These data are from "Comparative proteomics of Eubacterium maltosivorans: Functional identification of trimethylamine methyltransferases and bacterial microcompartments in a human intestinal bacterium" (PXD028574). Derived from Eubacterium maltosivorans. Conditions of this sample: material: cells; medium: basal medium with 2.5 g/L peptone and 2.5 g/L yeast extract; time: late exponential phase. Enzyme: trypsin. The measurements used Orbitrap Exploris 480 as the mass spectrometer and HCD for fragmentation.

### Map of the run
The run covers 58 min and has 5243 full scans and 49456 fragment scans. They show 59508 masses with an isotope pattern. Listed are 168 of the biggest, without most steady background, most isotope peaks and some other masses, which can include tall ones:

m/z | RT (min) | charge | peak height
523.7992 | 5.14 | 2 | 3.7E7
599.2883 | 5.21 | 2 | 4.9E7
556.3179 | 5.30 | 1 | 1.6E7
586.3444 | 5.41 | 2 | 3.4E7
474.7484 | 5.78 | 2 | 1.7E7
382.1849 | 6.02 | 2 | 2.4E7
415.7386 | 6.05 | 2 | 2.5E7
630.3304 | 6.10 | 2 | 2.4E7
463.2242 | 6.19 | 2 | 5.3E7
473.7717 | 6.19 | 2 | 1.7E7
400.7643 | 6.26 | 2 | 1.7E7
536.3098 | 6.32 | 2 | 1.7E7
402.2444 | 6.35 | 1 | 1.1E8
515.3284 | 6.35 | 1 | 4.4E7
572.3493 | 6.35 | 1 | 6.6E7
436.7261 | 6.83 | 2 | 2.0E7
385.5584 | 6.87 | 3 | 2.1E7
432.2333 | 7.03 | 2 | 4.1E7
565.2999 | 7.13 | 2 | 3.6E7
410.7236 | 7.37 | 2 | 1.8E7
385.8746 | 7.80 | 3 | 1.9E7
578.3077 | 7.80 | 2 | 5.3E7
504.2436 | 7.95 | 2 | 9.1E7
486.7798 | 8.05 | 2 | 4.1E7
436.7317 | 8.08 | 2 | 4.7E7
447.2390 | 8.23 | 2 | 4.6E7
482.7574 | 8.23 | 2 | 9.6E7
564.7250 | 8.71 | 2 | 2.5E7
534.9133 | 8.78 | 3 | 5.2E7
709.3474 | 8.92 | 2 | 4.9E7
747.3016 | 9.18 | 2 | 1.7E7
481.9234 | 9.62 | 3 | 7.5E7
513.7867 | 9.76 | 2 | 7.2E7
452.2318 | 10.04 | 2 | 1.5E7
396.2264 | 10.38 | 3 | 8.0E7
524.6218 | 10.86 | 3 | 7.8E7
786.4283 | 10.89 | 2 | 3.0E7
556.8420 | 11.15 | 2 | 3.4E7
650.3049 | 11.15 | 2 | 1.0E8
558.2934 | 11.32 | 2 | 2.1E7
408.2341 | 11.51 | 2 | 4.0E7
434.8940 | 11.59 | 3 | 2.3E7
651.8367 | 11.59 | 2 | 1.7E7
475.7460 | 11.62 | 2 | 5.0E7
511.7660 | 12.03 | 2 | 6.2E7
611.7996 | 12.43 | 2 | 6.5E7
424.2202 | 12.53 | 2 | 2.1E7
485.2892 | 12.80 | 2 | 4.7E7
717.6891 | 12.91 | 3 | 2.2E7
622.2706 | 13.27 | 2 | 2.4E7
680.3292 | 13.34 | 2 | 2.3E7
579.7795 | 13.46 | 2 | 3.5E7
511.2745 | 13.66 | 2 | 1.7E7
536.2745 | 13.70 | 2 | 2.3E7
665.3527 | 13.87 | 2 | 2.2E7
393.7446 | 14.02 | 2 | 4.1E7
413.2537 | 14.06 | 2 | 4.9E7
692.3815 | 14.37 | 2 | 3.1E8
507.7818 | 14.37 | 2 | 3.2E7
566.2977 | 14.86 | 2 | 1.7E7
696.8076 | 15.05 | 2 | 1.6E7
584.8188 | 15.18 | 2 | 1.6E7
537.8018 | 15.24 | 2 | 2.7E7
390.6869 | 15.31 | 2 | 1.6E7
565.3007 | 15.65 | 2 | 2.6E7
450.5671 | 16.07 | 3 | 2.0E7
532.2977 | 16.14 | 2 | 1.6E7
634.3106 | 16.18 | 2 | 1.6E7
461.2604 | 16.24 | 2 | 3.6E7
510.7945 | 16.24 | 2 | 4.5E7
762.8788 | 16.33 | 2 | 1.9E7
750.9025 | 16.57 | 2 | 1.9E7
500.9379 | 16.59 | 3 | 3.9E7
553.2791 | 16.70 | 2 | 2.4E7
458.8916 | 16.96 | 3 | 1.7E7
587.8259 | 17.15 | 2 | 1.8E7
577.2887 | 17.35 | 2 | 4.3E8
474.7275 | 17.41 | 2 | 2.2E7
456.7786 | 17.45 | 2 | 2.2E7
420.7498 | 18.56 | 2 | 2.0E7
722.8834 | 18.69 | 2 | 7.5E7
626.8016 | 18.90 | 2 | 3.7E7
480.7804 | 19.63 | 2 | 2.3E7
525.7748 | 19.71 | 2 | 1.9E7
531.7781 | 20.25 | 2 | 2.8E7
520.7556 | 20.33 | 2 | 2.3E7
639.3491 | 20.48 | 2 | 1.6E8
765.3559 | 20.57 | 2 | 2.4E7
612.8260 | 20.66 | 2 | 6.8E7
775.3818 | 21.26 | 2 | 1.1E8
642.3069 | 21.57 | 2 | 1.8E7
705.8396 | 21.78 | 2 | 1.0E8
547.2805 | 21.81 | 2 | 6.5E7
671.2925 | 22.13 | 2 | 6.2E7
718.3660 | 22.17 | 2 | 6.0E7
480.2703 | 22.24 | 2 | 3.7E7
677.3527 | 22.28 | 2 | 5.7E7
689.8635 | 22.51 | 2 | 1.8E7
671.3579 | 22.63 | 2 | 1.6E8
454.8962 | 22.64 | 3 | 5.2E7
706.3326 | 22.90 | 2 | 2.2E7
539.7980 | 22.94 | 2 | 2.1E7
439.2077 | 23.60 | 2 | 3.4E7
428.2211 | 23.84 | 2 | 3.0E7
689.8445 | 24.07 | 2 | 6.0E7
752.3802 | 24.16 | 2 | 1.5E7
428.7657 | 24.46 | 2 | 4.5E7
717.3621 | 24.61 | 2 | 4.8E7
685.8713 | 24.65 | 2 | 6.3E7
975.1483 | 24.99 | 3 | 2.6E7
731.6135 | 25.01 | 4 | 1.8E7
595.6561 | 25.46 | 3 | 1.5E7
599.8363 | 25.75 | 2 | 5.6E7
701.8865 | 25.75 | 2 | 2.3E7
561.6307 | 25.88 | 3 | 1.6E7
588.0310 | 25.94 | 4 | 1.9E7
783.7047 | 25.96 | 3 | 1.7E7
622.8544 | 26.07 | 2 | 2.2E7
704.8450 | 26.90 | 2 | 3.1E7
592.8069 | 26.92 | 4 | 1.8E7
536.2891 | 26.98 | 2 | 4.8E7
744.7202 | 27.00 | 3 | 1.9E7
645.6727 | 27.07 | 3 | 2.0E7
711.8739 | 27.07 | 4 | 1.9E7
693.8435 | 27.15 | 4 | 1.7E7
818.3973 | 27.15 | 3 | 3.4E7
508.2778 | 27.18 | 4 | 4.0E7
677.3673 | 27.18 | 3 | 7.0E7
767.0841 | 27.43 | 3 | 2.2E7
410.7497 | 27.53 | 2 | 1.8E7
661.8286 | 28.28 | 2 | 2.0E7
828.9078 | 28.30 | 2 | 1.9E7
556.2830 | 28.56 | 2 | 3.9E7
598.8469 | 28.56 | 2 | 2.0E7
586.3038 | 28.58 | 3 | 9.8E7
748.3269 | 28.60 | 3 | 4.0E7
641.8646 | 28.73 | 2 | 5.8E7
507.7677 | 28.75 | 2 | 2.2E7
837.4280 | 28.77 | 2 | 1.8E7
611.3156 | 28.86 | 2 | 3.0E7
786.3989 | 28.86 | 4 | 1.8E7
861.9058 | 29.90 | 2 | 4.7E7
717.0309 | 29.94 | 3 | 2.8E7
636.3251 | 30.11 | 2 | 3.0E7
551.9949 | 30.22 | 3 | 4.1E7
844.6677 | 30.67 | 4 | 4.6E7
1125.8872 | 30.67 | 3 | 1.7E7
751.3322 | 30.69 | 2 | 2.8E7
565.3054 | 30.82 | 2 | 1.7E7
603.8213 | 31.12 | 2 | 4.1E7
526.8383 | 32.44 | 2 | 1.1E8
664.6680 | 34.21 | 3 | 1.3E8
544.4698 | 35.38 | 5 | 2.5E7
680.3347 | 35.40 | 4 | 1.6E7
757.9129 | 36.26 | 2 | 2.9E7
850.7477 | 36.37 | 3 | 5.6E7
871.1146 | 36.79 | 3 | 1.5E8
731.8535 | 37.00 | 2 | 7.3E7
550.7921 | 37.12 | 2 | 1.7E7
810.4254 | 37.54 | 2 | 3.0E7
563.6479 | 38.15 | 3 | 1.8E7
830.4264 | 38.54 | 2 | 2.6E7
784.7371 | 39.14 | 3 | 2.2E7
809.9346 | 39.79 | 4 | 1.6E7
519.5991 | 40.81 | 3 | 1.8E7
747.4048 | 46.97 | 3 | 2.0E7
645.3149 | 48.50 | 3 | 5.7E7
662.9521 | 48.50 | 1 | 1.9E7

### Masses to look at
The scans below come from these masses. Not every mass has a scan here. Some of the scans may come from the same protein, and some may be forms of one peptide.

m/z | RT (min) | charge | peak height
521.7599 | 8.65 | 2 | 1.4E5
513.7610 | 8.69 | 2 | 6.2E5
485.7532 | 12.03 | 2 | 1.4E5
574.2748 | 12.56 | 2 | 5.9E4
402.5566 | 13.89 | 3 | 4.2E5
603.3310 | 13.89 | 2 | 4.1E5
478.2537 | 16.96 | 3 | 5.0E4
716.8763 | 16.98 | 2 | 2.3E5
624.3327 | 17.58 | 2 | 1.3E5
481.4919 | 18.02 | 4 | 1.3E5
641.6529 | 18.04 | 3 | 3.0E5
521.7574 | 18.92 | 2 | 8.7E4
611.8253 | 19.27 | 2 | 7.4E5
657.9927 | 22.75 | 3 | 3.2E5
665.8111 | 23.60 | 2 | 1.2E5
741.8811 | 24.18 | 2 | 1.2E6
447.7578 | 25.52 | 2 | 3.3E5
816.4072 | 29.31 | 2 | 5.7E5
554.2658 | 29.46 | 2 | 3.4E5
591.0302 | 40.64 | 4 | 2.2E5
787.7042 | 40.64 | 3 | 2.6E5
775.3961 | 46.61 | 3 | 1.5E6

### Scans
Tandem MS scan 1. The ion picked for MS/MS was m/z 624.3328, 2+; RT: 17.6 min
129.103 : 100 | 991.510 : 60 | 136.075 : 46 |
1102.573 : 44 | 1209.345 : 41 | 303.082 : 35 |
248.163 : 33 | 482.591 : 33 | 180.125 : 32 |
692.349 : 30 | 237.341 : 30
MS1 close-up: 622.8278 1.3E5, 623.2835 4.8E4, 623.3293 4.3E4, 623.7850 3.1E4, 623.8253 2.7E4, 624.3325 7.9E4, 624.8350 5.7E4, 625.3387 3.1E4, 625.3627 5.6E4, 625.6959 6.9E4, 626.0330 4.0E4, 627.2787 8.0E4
Rank 1: KQWLDDTITK (90%)
From: Nickel ABC transporter, nickel/metallophore periplasmic binding protein (nikA, A0A4P9C5U5)
Explained peaks:
m/z 129.103: y1-H2O
m/z 248.163: y2
m/z 692.349: y6
m/z 991.510: y8

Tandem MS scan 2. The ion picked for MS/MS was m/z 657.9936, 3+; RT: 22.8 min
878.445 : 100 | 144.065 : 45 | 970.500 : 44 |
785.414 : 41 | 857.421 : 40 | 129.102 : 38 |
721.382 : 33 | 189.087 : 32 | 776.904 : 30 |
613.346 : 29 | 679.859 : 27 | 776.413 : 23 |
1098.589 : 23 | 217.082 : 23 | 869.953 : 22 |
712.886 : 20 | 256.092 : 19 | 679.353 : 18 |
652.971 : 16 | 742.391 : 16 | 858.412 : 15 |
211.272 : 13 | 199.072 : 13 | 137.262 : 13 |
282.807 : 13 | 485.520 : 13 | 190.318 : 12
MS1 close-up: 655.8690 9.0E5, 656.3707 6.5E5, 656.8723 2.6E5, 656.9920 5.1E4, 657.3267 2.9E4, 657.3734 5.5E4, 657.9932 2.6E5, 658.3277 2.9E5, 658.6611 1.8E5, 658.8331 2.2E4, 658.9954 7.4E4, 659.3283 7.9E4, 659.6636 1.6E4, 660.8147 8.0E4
Rank 1: DTGEQETLKIDEFKYR (99%)
From: Threonine--tRNA ligase (thrS, A0A4P9C758)
Explained peaks:
m/z 189.087: a2
m/z 199.072: b2-H2O
m/z 217.082: b2
m/z 256.092: b3-H2O
m/z 613.346: y4
m/z 712.886: y11-NH3(2+)
m/z 721.382: y11(2+)
m/z 742.391: y5
m/z 776.413: y12-H2O(2+)
m/z 776.904: y12-NH3(2+)
m/z 785.414: y12(2+)
m/z 857.421: y6
m/z 878.445: y14(2+)
m/z 970.500: y7
m/z 1098.589: y8

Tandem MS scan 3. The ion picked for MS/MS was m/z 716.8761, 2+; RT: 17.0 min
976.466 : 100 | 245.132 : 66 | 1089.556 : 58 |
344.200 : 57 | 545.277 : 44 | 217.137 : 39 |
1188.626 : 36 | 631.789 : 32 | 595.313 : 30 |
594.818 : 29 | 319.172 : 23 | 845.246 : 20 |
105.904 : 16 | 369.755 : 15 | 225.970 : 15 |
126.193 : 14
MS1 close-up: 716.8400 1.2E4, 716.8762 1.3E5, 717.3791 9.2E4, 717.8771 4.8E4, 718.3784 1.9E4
Rank 1: MLVIGDKEVESGR (90%)
From: Threonine--tRNA ligase (thrS, A0A4P9C758)
Explained peaks:
m/z 217.137: a2
m/z 245.132: b2
m/z 319.172: y3
m/z 344.200: b3
m/z 545.277: y10(2+)
m/z 594.818: y11(2+)
m/z 976.466: y9
m/z 1089.556: y10
m/z 1188.626: y11

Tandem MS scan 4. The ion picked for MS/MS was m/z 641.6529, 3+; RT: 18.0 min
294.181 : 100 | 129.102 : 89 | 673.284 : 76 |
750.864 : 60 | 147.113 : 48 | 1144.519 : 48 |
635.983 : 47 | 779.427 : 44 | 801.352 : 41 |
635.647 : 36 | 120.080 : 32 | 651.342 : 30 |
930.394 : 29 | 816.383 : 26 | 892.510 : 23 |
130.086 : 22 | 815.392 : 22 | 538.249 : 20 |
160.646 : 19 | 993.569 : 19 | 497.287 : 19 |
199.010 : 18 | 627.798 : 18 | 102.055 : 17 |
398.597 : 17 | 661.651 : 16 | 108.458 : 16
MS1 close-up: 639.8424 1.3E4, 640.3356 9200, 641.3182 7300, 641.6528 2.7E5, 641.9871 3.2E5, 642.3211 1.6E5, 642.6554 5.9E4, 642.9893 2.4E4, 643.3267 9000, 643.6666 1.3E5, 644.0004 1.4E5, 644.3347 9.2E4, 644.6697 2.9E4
Rank 1: NRDTGEQETLKIDEFK (99%)
From: Threonine--tRNA ligase (thrS, A0A4P9C758)
Explained peaks:
m/z 102.055: immonium E
m/z 120.080: immonium F
m/z 129.102: y1-H2O
m/z 130.086: y1-NH3
m/z 147.113: y1
m/z 294.181: y2
m/z 497.287: y8(2+)
m/z 538.249: y4
m/z 627.798: b11-H2O(2+)
m/z 635.647: precursor-H2O(3+)
m/z 635.983: precursor-NH3(3+)
m/z 651.342: y5
m/z 673.284: b6
m/z 750.864: b13(2+)
m/z 779.427: y6
m/z 801.352: b7
m/z 815.392: b14(2+)
m/z 892.510: y7
m/z 930.394: b8
m/z 993.569: y8
m/z 1144.519: b10

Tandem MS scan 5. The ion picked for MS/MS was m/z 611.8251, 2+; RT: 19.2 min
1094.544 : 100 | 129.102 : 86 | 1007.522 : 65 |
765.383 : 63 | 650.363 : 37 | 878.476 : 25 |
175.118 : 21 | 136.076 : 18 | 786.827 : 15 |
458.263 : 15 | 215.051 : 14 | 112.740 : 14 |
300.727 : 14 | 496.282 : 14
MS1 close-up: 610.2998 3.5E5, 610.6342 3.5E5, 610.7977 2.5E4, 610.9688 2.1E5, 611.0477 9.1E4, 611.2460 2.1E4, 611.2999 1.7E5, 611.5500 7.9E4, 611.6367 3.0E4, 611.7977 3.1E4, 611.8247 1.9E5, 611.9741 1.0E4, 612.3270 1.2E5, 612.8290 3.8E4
Rank 1: KSELDAYLQR (99%)
From: Threonine--tRNA ligase (thrS, A0A4P9C758)
Explained peaks:
m/z 136.076: immonium Y
m/z 175.118: y1
m/z 458.263: b4
m/z 650.363: y5
m/z 765.383: y6
m/z 878.476: y7
m/z 1007.522: y8
m/z 1094.544: y9

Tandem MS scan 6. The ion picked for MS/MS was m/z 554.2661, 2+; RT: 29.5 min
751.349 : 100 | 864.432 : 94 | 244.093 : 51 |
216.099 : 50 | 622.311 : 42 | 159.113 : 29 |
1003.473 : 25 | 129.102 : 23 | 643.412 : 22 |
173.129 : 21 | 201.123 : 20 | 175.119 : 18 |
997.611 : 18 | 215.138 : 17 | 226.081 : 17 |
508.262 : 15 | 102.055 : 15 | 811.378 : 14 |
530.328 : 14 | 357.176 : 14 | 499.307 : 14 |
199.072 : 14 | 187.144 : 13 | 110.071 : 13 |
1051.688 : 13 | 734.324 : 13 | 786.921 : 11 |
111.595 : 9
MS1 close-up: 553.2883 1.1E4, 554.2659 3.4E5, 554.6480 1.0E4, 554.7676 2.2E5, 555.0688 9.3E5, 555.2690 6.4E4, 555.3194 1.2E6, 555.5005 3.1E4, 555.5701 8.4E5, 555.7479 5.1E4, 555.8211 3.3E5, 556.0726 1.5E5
Rank 1: NELENFWR (99%)
From: Threonine--tRNA ligase (thrS, A0A4P9C758)
Explained peaks:
m/z 102.055: immonium E
m/z 175.119: y1
m/z 216.099: a2
m/z 226.081: b2-H2O
m/z 244.093: b2
m/z 357.176: b3
m/z 508.262: y3
m/z 622.311: y4
m/z 734.324: y5-NH3
m/z 751.349: y5
m/z 864.432: y6

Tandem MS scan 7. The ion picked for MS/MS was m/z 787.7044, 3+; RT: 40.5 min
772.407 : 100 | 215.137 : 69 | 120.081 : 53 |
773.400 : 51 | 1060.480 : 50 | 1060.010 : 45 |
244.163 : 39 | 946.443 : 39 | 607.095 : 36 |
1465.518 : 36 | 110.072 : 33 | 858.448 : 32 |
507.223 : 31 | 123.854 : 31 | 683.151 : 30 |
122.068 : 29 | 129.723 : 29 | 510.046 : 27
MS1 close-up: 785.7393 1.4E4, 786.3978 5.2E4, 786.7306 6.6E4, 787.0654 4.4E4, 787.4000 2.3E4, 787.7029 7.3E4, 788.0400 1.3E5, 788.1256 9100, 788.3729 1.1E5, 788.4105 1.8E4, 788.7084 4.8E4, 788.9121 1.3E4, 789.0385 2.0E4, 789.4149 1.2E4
Rank 1: ELDLFSMHEEGPGFPFFHPK (60%); something unlisted (40%)
From: Threonine--tRNA ligase (thrS, A0A4P9C758), if the peptide is right
Explained peaks:
m/z 110.072: immonium H
m/z 120.081: immonium F
m/z 215.137: a2
m/z 244.163: y2
m/z 772.407: y6
m/z 1060.010: y18(2+)

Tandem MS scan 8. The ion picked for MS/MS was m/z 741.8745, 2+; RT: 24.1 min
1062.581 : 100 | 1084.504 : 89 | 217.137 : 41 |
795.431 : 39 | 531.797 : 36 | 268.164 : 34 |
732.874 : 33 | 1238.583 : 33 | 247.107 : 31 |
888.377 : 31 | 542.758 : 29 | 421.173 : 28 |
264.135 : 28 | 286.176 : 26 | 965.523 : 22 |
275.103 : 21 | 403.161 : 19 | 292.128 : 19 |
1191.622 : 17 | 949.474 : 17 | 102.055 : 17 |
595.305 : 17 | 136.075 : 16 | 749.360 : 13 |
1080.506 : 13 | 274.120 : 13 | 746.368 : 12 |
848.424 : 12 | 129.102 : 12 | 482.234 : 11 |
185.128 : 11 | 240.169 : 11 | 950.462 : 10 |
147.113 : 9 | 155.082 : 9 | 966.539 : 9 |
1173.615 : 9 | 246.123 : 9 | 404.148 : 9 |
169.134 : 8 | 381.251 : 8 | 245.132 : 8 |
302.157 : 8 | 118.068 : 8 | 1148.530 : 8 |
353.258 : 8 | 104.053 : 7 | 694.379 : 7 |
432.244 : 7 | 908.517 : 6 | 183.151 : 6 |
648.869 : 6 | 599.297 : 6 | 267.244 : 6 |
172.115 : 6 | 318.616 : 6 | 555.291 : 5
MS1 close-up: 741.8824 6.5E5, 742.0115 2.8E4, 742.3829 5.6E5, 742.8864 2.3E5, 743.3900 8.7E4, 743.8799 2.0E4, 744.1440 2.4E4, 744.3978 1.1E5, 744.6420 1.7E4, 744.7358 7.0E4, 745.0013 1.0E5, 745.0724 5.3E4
Rank 1: QYEPGITVYDVAK (99%)
From: Threonine--tRNA ligase (thrS, A0A4P9C758)
Explained peaks:
m/z 102.055: immonium E
m/z 129.102: y1-H2O
m/z 136.075: immonium Y
m/z 147.113: y1
m/z 155.082: int(PG)
m/z 264.135: a2
m/z 268.164: int(PGI)
m/z 274.120: b2-H2O
m/z 275.103: b2-NH3
m/z 292.128: b2
m/z 403.161: b3-H2O
m/z 404.148: b3-NH3
m/z 421.173: b3
m/z 432.244: y4
m/z 531.797: y10(2+)
m/z 595.305: y5
m/z 694.379: y6
m/z 732.874: precursor-H2O(2+)
m/z 795.431: y7
m/z 908.517: y8
m/z 965.523: y9
m/z 1062.581: y10
m/z 1148.530: b10-H2O
m/z 1173.615: y11-H2O
m/z 1191.622: y11

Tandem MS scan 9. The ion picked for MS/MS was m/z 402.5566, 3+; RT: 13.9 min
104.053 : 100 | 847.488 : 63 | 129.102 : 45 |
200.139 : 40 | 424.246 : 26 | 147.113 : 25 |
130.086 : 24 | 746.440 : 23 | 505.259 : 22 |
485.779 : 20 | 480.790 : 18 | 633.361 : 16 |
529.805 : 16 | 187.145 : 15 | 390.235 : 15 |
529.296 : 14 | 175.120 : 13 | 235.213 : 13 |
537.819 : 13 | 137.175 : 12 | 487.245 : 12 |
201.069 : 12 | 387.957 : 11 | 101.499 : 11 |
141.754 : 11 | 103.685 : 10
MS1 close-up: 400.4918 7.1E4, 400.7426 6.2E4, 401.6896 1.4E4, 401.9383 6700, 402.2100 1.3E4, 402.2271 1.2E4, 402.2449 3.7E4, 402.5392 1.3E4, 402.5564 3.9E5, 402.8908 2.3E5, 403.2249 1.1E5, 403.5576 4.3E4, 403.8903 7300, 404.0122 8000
Rank 1: MNITLKDGSVK (99%)
From: Threonine--tRNA ligase (thrS, A0A4P9C758)
Explained peaks:
m/z 104.053: immonium M
m/z 129.102: y1-H2O
m/z 130.086: y1-NH3
m/z 147.113: y1
m/z 390.235: y4
m/z 424.246: y8(2+)
m/z 480.790: y9(2+)
m/z 505.259: y5
m/z 529.296: y10-NH3(2+)
m/z 633.361: y6
m/z 746.440: y7
m/z 847.488: y8

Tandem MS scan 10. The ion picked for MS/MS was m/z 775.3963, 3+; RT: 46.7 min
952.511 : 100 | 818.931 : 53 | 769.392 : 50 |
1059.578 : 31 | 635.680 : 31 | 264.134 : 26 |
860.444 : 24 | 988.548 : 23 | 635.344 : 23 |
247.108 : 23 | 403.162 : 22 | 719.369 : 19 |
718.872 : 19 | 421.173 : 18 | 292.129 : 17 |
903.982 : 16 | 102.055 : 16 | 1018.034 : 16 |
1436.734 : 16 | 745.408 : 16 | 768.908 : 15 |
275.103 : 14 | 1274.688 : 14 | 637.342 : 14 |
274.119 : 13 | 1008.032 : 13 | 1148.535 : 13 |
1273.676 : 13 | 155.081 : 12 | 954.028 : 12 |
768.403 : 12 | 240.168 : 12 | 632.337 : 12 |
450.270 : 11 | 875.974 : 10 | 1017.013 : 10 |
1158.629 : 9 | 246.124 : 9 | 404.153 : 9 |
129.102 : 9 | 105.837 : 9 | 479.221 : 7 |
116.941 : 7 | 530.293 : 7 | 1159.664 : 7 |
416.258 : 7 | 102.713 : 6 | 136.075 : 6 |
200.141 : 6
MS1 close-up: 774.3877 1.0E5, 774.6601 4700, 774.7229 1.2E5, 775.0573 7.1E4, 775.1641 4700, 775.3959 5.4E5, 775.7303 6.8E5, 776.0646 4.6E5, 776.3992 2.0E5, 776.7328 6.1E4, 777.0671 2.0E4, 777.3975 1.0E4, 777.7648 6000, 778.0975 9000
Against scan 8, the neutral mass is about 841.43 Da heavier. The peaks in common include that scan's b2 and b3. Shifted by that mass, divided by the ion's charge: that scan's y1 to 988.548 (y9 here), y4 to 1273.676 (y12 here), y5 to 1436.734 (y13 here), y10(2+) to 952.511 (y18(2+) here).
Rank 1: QYEPGITVYDVAKDISEGLAR (99%)
From: Threonine--tRNA ligase (thrS, A0A4P9C758)
Explained peaks:
m/z 102.055: immonium E
m/z 136.075: immonium Y
m/z 155.081: int(PG)
m/z 200.141: int(AK)
m/z 264.134: a2
m/z 274.119: b2-H2O
m/z 275.103: b2-NH3
m/z 292.129: b2
m/z 403.162: b3-H2O
m/z 416.258: y4
m/z 421.173: b3
m/z 530.293: y10(2+)
m/z 632.337: y6
m/z 635.344: y18(3+)
m/z 635.680: y18(3+) isotope
m/z 637.342: y12(2+)
m/z 718.872: y13(2+)
m/z 719.369: y13(2+) isotope
m/z 745.408: y7
m/z 768.403: y14(2+)
m/z 768.908: y14(2+) isotope
m/z 769.392: precursor-H2O(3+)
m/z 818.931: y15(2+)
m/z 860.444: y8
m/z 903.982: y17(2+)
m/z 952.511: y18(2+)
m/z 988.548: y9
m/z 1008.032: y19-H2O(2+)
m/z 1059.578: y10
m/z 1148.535: b10-H2O
m/z 1158.629: y11
m/z 1273.676: y12
m/z 1274.688: y12 isotope
m/z 1436.734: y13

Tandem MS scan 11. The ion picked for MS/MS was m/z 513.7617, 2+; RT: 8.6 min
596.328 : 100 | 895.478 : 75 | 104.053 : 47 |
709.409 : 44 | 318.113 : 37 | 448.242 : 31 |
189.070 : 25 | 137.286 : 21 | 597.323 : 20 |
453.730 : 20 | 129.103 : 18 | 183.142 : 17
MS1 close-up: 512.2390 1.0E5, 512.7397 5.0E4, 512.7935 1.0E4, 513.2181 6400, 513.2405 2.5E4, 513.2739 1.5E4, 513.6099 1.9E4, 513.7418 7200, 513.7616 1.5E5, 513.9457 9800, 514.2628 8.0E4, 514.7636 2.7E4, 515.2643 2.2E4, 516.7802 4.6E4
Rank 1: MGELGQVHR (99%)
From: Threonine--tRNA ligase (thrS, A0A4P9C758)
Explained peaks:
m/z 104.053: immonium M
m/z 189.070: b2
m/z 318.113: b3
m/z 448.242: y8(2+)
m/z 596.328: y5
m/z 709.409: y6
m/z 895.478: y8

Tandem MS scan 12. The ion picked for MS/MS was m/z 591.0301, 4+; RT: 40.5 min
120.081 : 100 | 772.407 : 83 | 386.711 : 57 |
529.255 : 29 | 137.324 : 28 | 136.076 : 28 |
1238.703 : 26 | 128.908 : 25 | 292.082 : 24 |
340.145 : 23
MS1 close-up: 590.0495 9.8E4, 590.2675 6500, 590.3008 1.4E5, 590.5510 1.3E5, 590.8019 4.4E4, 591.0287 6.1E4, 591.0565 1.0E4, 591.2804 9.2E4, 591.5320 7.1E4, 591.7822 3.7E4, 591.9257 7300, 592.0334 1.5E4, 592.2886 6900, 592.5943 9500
Rank 1: ELDLFSMHEEGPGFPFFHPK (60%); something unlisted (40%)
From: Threonine--tRNA ligase (thrS, A0A4P9C758), if the peptide is right
Explained peaks:
m/z 120.081: immonium F
m/z 340.145: b3-H2O
m/z 386.711: y6(2+)
m/z 529.255: int(PFFH)
m/z 772.407: y6

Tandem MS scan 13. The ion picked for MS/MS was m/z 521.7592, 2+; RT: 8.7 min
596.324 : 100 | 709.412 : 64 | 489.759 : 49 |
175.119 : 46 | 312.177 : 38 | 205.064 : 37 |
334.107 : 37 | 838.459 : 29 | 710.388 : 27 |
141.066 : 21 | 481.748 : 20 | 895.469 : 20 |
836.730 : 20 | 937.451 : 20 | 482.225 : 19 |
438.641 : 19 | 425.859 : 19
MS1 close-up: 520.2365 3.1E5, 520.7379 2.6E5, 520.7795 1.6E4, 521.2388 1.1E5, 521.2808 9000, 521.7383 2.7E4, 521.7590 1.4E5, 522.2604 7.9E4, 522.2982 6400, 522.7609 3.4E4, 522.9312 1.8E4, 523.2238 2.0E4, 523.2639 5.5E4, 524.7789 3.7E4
Compared with scan 11, the neutral mass is about 15.99 Da heavier. Shared peaks include that scan's y5, y6 and y8. Shifted by that mass: that scan's b2 to 205.064, b3 to 334.107.
Rank 1: M(ox)GELGQVHR (99%)
From: Threonine--tRNA ligase (thrS, A0A4P9C758)
Explained peaks:
m/z 141.066: b2-CH4SO
m/z 175.119: y1
m/z 205.064: b2
m/z 312.177: y2
m/z 334.107: b3
m/z 489.759: precursor-CH4SO(2+)
m/z 596.324: y5
m/z 709.412: y6
m/z 838.459: y7
m/z 895.469: y8

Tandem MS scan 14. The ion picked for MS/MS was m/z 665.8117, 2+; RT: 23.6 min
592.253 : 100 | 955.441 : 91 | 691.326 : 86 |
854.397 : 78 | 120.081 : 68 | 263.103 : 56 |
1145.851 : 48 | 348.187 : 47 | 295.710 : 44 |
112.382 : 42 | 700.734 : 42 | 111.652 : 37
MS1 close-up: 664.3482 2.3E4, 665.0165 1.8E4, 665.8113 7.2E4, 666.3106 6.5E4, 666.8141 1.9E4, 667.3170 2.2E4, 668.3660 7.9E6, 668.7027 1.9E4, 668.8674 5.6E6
Rank 1: FDLTYVGSDGEK (90%)
From: Threonine--tRNA ligase (thrS, A0A4P9C758)
Explained peaks:
m/z 120.081: immonium F
m/z 263.103: b2
m/z 348.187: a3
m/z 592.253: y6
m/z 691.326: y7
m/z 854.397: y8
m/z 955.441: y9

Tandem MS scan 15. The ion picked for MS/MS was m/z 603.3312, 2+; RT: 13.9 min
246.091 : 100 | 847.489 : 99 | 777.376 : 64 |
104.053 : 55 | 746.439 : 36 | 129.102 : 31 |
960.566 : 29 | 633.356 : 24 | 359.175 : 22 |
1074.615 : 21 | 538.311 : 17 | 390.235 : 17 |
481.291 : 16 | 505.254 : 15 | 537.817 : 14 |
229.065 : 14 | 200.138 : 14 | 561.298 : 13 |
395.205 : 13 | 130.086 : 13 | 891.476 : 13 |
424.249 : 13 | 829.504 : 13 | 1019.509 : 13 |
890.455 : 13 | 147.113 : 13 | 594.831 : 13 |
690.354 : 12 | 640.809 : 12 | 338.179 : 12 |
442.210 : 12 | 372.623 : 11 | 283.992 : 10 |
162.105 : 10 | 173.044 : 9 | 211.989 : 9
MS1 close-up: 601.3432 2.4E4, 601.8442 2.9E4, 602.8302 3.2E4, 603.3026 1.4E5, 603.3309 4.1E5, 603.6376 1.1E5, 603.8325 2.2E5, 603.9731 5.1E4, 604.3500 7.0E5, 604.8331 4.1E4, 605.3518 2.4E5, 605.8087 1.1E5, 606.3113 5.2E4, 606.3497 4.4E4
Same neutral mass as scan 9, in a different charge state and at about the same time. The peaks in common include scan 9's y1, y4, y6, y7, y8 and y8(2+).
Rank 1: MNITLKDGSVK (99%)
From: Threonine--tRNA ligase (thrS, A0A4P9C758)
Explained peaks:
m/z 104.053: immonium M
m/z 129.102: y1-H2O
m/z 130.086: y1-NH3
m/z 147.113: y1
m/z 229.065: b2-NH3
m/z 246.091: b2
m/z 359.175: b3
m/z 390.235: y4
m/z 424.249: y8(2+)
m/z 442.210: b4-H2O
m/z 633.356: y6
m/z 746.439: y7
m/z 847.489: y8
m/z 960.566: y9
m/z 1074.615: y10

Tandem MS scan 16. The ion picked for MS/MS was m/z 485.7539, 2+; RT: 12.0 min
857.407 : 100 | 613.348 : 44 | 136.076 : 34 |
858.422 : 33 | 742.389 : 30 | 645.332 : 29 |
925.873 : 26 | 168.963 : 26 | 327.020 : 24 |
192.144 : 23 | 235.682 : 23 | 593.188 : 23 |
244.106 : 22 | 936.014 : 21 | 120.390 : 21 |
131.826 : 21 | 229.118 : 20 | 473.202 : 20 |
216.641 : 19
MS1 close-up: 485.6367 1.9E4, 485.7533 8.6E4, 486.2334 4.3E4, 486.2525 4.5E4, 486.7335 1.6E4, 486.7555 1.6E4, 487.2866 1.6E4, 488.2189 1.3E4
Relative to scan 2, the neutral mass is about 1001.47 Da lighter. Shared peaks include scan 2's y4, y5 and y6.
Rank 1: IDEFKYR (95%)
From: Threonine--tRNA ligase (thrS, A0A4P9C758)
Explained peaks:
m/z 136.076: immonium Y
m/z 229.118: b2
m/z 613.348: y4
m/z 742.389: y5
m/z 857.407: y6

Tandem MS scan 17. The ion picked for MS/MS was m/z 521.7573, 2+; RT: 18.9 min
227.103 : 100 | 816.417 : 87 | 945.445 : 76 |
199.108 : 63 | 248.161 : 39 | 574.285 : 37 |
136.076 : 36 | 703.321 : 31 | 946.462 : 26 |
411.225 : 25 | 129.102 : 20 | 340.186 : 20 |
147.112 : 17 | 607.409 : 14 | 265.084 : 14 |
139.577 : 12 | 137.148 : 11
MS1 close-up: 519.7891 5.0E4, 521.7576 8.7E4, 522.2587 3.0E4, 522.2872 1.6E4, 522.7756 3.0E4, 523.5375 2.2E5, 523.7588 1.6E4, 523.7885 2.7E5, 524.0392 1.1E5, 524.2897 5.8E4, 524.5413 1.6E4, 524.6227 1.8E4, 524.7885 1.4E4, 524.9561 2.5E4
Rank 1: PEIEYYTK (99%)
From: Threonine--tRNA ligase (thrS, A0A4P9C758)
Explained peaks:
m/z 129.102: y1-H2O
m/z 136.076: immonium Y
m/z 147.112: y1
m/z 199.108: a2
m/z 227.103: b2
m/z 248.161: y2
m/z 340.186: b3
m/z 411.225: y3
m/z 574.285: y4
m/z 703.321: y5
m/z 816.417: y6
m/z 945.445: y7

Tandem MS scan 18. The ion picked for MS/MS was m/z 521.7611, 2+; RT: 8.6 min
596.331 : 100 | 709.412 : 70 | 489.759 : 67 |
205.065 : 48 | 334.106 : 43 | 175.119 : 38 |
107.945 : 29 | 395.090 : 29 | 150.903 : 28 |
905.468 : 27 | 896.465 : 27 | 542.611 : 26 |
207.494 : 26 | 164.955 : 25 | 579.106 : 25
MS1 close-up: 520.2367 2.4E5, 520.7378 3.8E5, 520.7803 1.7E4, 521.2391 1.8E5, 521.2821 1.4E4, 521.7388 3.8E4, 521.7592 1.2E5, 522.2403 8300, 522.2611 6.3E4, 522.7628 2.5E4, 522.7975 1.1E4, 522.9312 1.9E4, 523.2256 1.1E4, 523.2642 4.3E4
The same precursor as scan 13 and at about the same time. Shared peaks include that scan's b2, b3, y1, y5 and y6.
Rank 1: M(ox)GELGQVHR (90%)
From: Threonine--tRNA ligase (thrS, A0A4P9C758)
Explained peaks:
m/z 175.119: y1
m/z 205.065: b2
m/z 334.106: b3
m/z 489.759: precursor-CH4SO(2+)
m/z 596.331: y5
m/z 709.412: y6

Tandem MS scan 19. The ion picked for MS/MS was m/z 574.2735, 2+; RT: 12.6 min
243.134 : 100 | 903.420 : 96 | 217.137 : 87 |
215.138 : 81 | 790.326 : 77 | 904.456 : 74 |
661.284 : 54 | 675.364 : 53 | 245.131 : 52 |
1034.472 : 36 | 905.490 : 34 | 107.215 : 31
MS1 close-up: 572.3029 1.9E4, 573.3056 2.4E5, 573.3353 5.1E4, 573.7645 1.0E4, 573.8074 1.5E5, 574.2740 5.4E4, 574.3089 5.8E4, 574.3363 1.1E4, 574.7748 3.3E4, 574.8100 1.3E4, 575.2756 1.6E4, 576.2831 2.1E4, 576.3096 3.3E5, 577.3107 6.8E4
Rank 1: IMIEADDNAR (90%)
From: Nickel ABC transporter, nickel/metallophore periplasmic binding protein (nikA, A0A4P9C5U5)
Explained peaks:
m/z 215.138: int(IE-CO)
m/z 217.137: a2
m/z 243.134: int(IE)
m/z 245.131: b2
m/z 661.284: y6
m/z 790.326: y7
m/z 903.420: y8
m/z 1034.472: y9

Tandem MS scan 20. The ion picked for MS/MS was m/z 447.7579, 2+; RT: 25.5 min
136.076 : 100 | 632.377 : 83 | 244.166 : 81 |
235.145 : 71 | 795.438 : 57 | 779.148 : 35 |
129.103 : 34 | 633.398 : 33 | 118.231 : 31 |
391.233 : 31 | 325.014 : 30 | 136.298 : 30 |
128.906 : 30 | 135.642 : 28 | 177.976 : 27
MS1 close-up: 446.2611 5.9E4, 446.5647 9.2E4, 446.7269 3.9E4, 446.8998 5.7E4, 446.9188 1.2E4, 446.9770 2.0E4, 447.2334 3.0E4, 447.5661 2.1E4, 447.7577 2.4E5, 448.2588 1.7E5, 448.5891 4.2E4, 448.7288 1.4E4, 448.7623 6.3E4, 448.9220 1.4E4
Rank 1: VYGIAFPK (99%)
From: Threonine--tRNA ligase (thrS, A0A4P9C758)
Explained peaks:
m/z 129.103: y1-H2O
m/z 136.076: immonium Y
m/z 235.145: a2
m/z 244.166: y2
m/z 391.233: y3
m/z 632.377: y6
m/z 795.438: y7

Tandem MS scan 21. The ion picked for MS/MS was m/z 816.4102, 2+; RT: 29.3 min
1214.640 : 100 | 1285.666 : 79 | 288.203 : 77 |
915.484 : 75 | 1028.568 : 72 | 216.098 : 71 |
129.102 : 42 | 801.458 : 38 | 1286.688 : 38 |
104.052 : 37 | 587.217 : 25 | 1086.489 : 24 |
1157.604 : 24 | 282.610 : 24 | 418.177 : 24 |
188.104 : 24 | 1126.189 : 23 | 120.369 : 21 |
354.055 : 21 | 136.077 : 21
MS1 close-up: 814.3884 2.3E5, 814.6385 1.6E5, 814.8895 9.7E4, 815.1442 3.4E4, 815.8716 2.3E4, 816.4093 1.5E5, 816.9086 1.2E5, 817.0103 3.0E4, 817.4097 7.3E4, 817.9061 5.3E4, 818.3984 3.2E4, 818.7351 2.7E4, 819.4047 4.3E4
Rank 1: NTMAGELNGELVDIR (90%)
From: Threonine--tRNA ligase (thrS, A0A4P9C758)
Explained peaks:
m/z 104.052: immonium M
m/z 188.104: a2
m/z 216.098: b2
m/z 288.203: y2
m/z 418.177: b4
m/z 587.217: b6-NH3
m/z 801.458: y7
m/z 915.484: y8
m/z 1028.568: y9
m/z 1157.604: y10
m/z 1214.640: y11
m/z 1285.666: y12

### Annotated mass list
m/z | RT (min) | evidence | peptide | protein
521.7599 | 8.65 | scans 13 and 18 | M(ox)GELGQVHR | thrS
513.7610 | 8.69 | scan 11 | MGELGQVHR | thrS
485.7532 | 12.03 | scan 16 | IDEFKYR | thrS
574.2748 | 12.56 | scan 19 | IMIEADDNAR | nikA
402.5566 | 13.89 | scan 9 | MNITLKDGSVK | thrS
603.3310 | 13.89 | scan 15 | MNITLKDGSVK | thrS
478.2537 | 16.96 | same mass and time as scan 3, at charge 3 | MLVIGDKEVESGR | thrS
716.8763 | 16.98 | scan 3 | MLVIGDKEVESGR | thrS
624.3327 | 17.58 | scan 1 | KQWLDDTITK | nikA
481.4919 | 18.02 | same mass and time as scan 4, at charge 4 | NRDTGEQETLKIDEFK | thrS
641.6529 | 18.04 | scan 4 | NRDTGEQETLKIDEFK | thrS
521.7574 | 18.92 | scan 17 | PEIEYYTK | thrS
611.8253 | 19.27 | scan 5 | KSELDAYLQR | thrS
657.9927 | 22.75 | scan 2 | DTGEQETLKIDEFKYR | thrS
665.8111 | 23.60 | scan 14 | FDLTYVGSDGEK | thrS
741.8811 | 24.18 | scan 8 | QYEPGITVYDVAK | thrS
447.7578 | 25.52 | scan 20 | VYGIAFPK | thrS
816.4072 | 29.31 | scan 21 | NTMAGELNGELVDIR | thrS
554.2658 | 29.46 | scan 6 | NELENFWR | thrS
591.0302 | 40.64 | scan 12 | ELDLFSMHEEGPGFPFFHPK (uncertain) | thrS, if the peptide is right
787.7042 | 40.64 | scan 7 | ELDLFSMHEEGPGFPFFHPK (uncertain) | thrS, if the peptide is right
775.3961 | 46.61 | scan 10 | QYEPGITVYDVAKDISEGLAR | thrS

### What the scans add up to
- Scans 1 and 19: 2 peptides of Nickel ABC transporter, nickel/metallophore periplasmic binding protein (nikA, A0A4P9C5U5). These scans cover residues 457-476 of its 529 residues.
- Scans 2, 3, 4, 5, 6, 8, 9, 10, 11, 13, 14, 15, 16, 17, 18, 20 and 21: 14 peptides of Threonine--tRNA ligase (thrS, A0A4P9C758). These scans cover residues 1-47, 131-138, 216-233, 273-280, 353-361, 490-501, 590-602 and 607-624 of its 637 residues. Scans 7 and 12 may belong here too.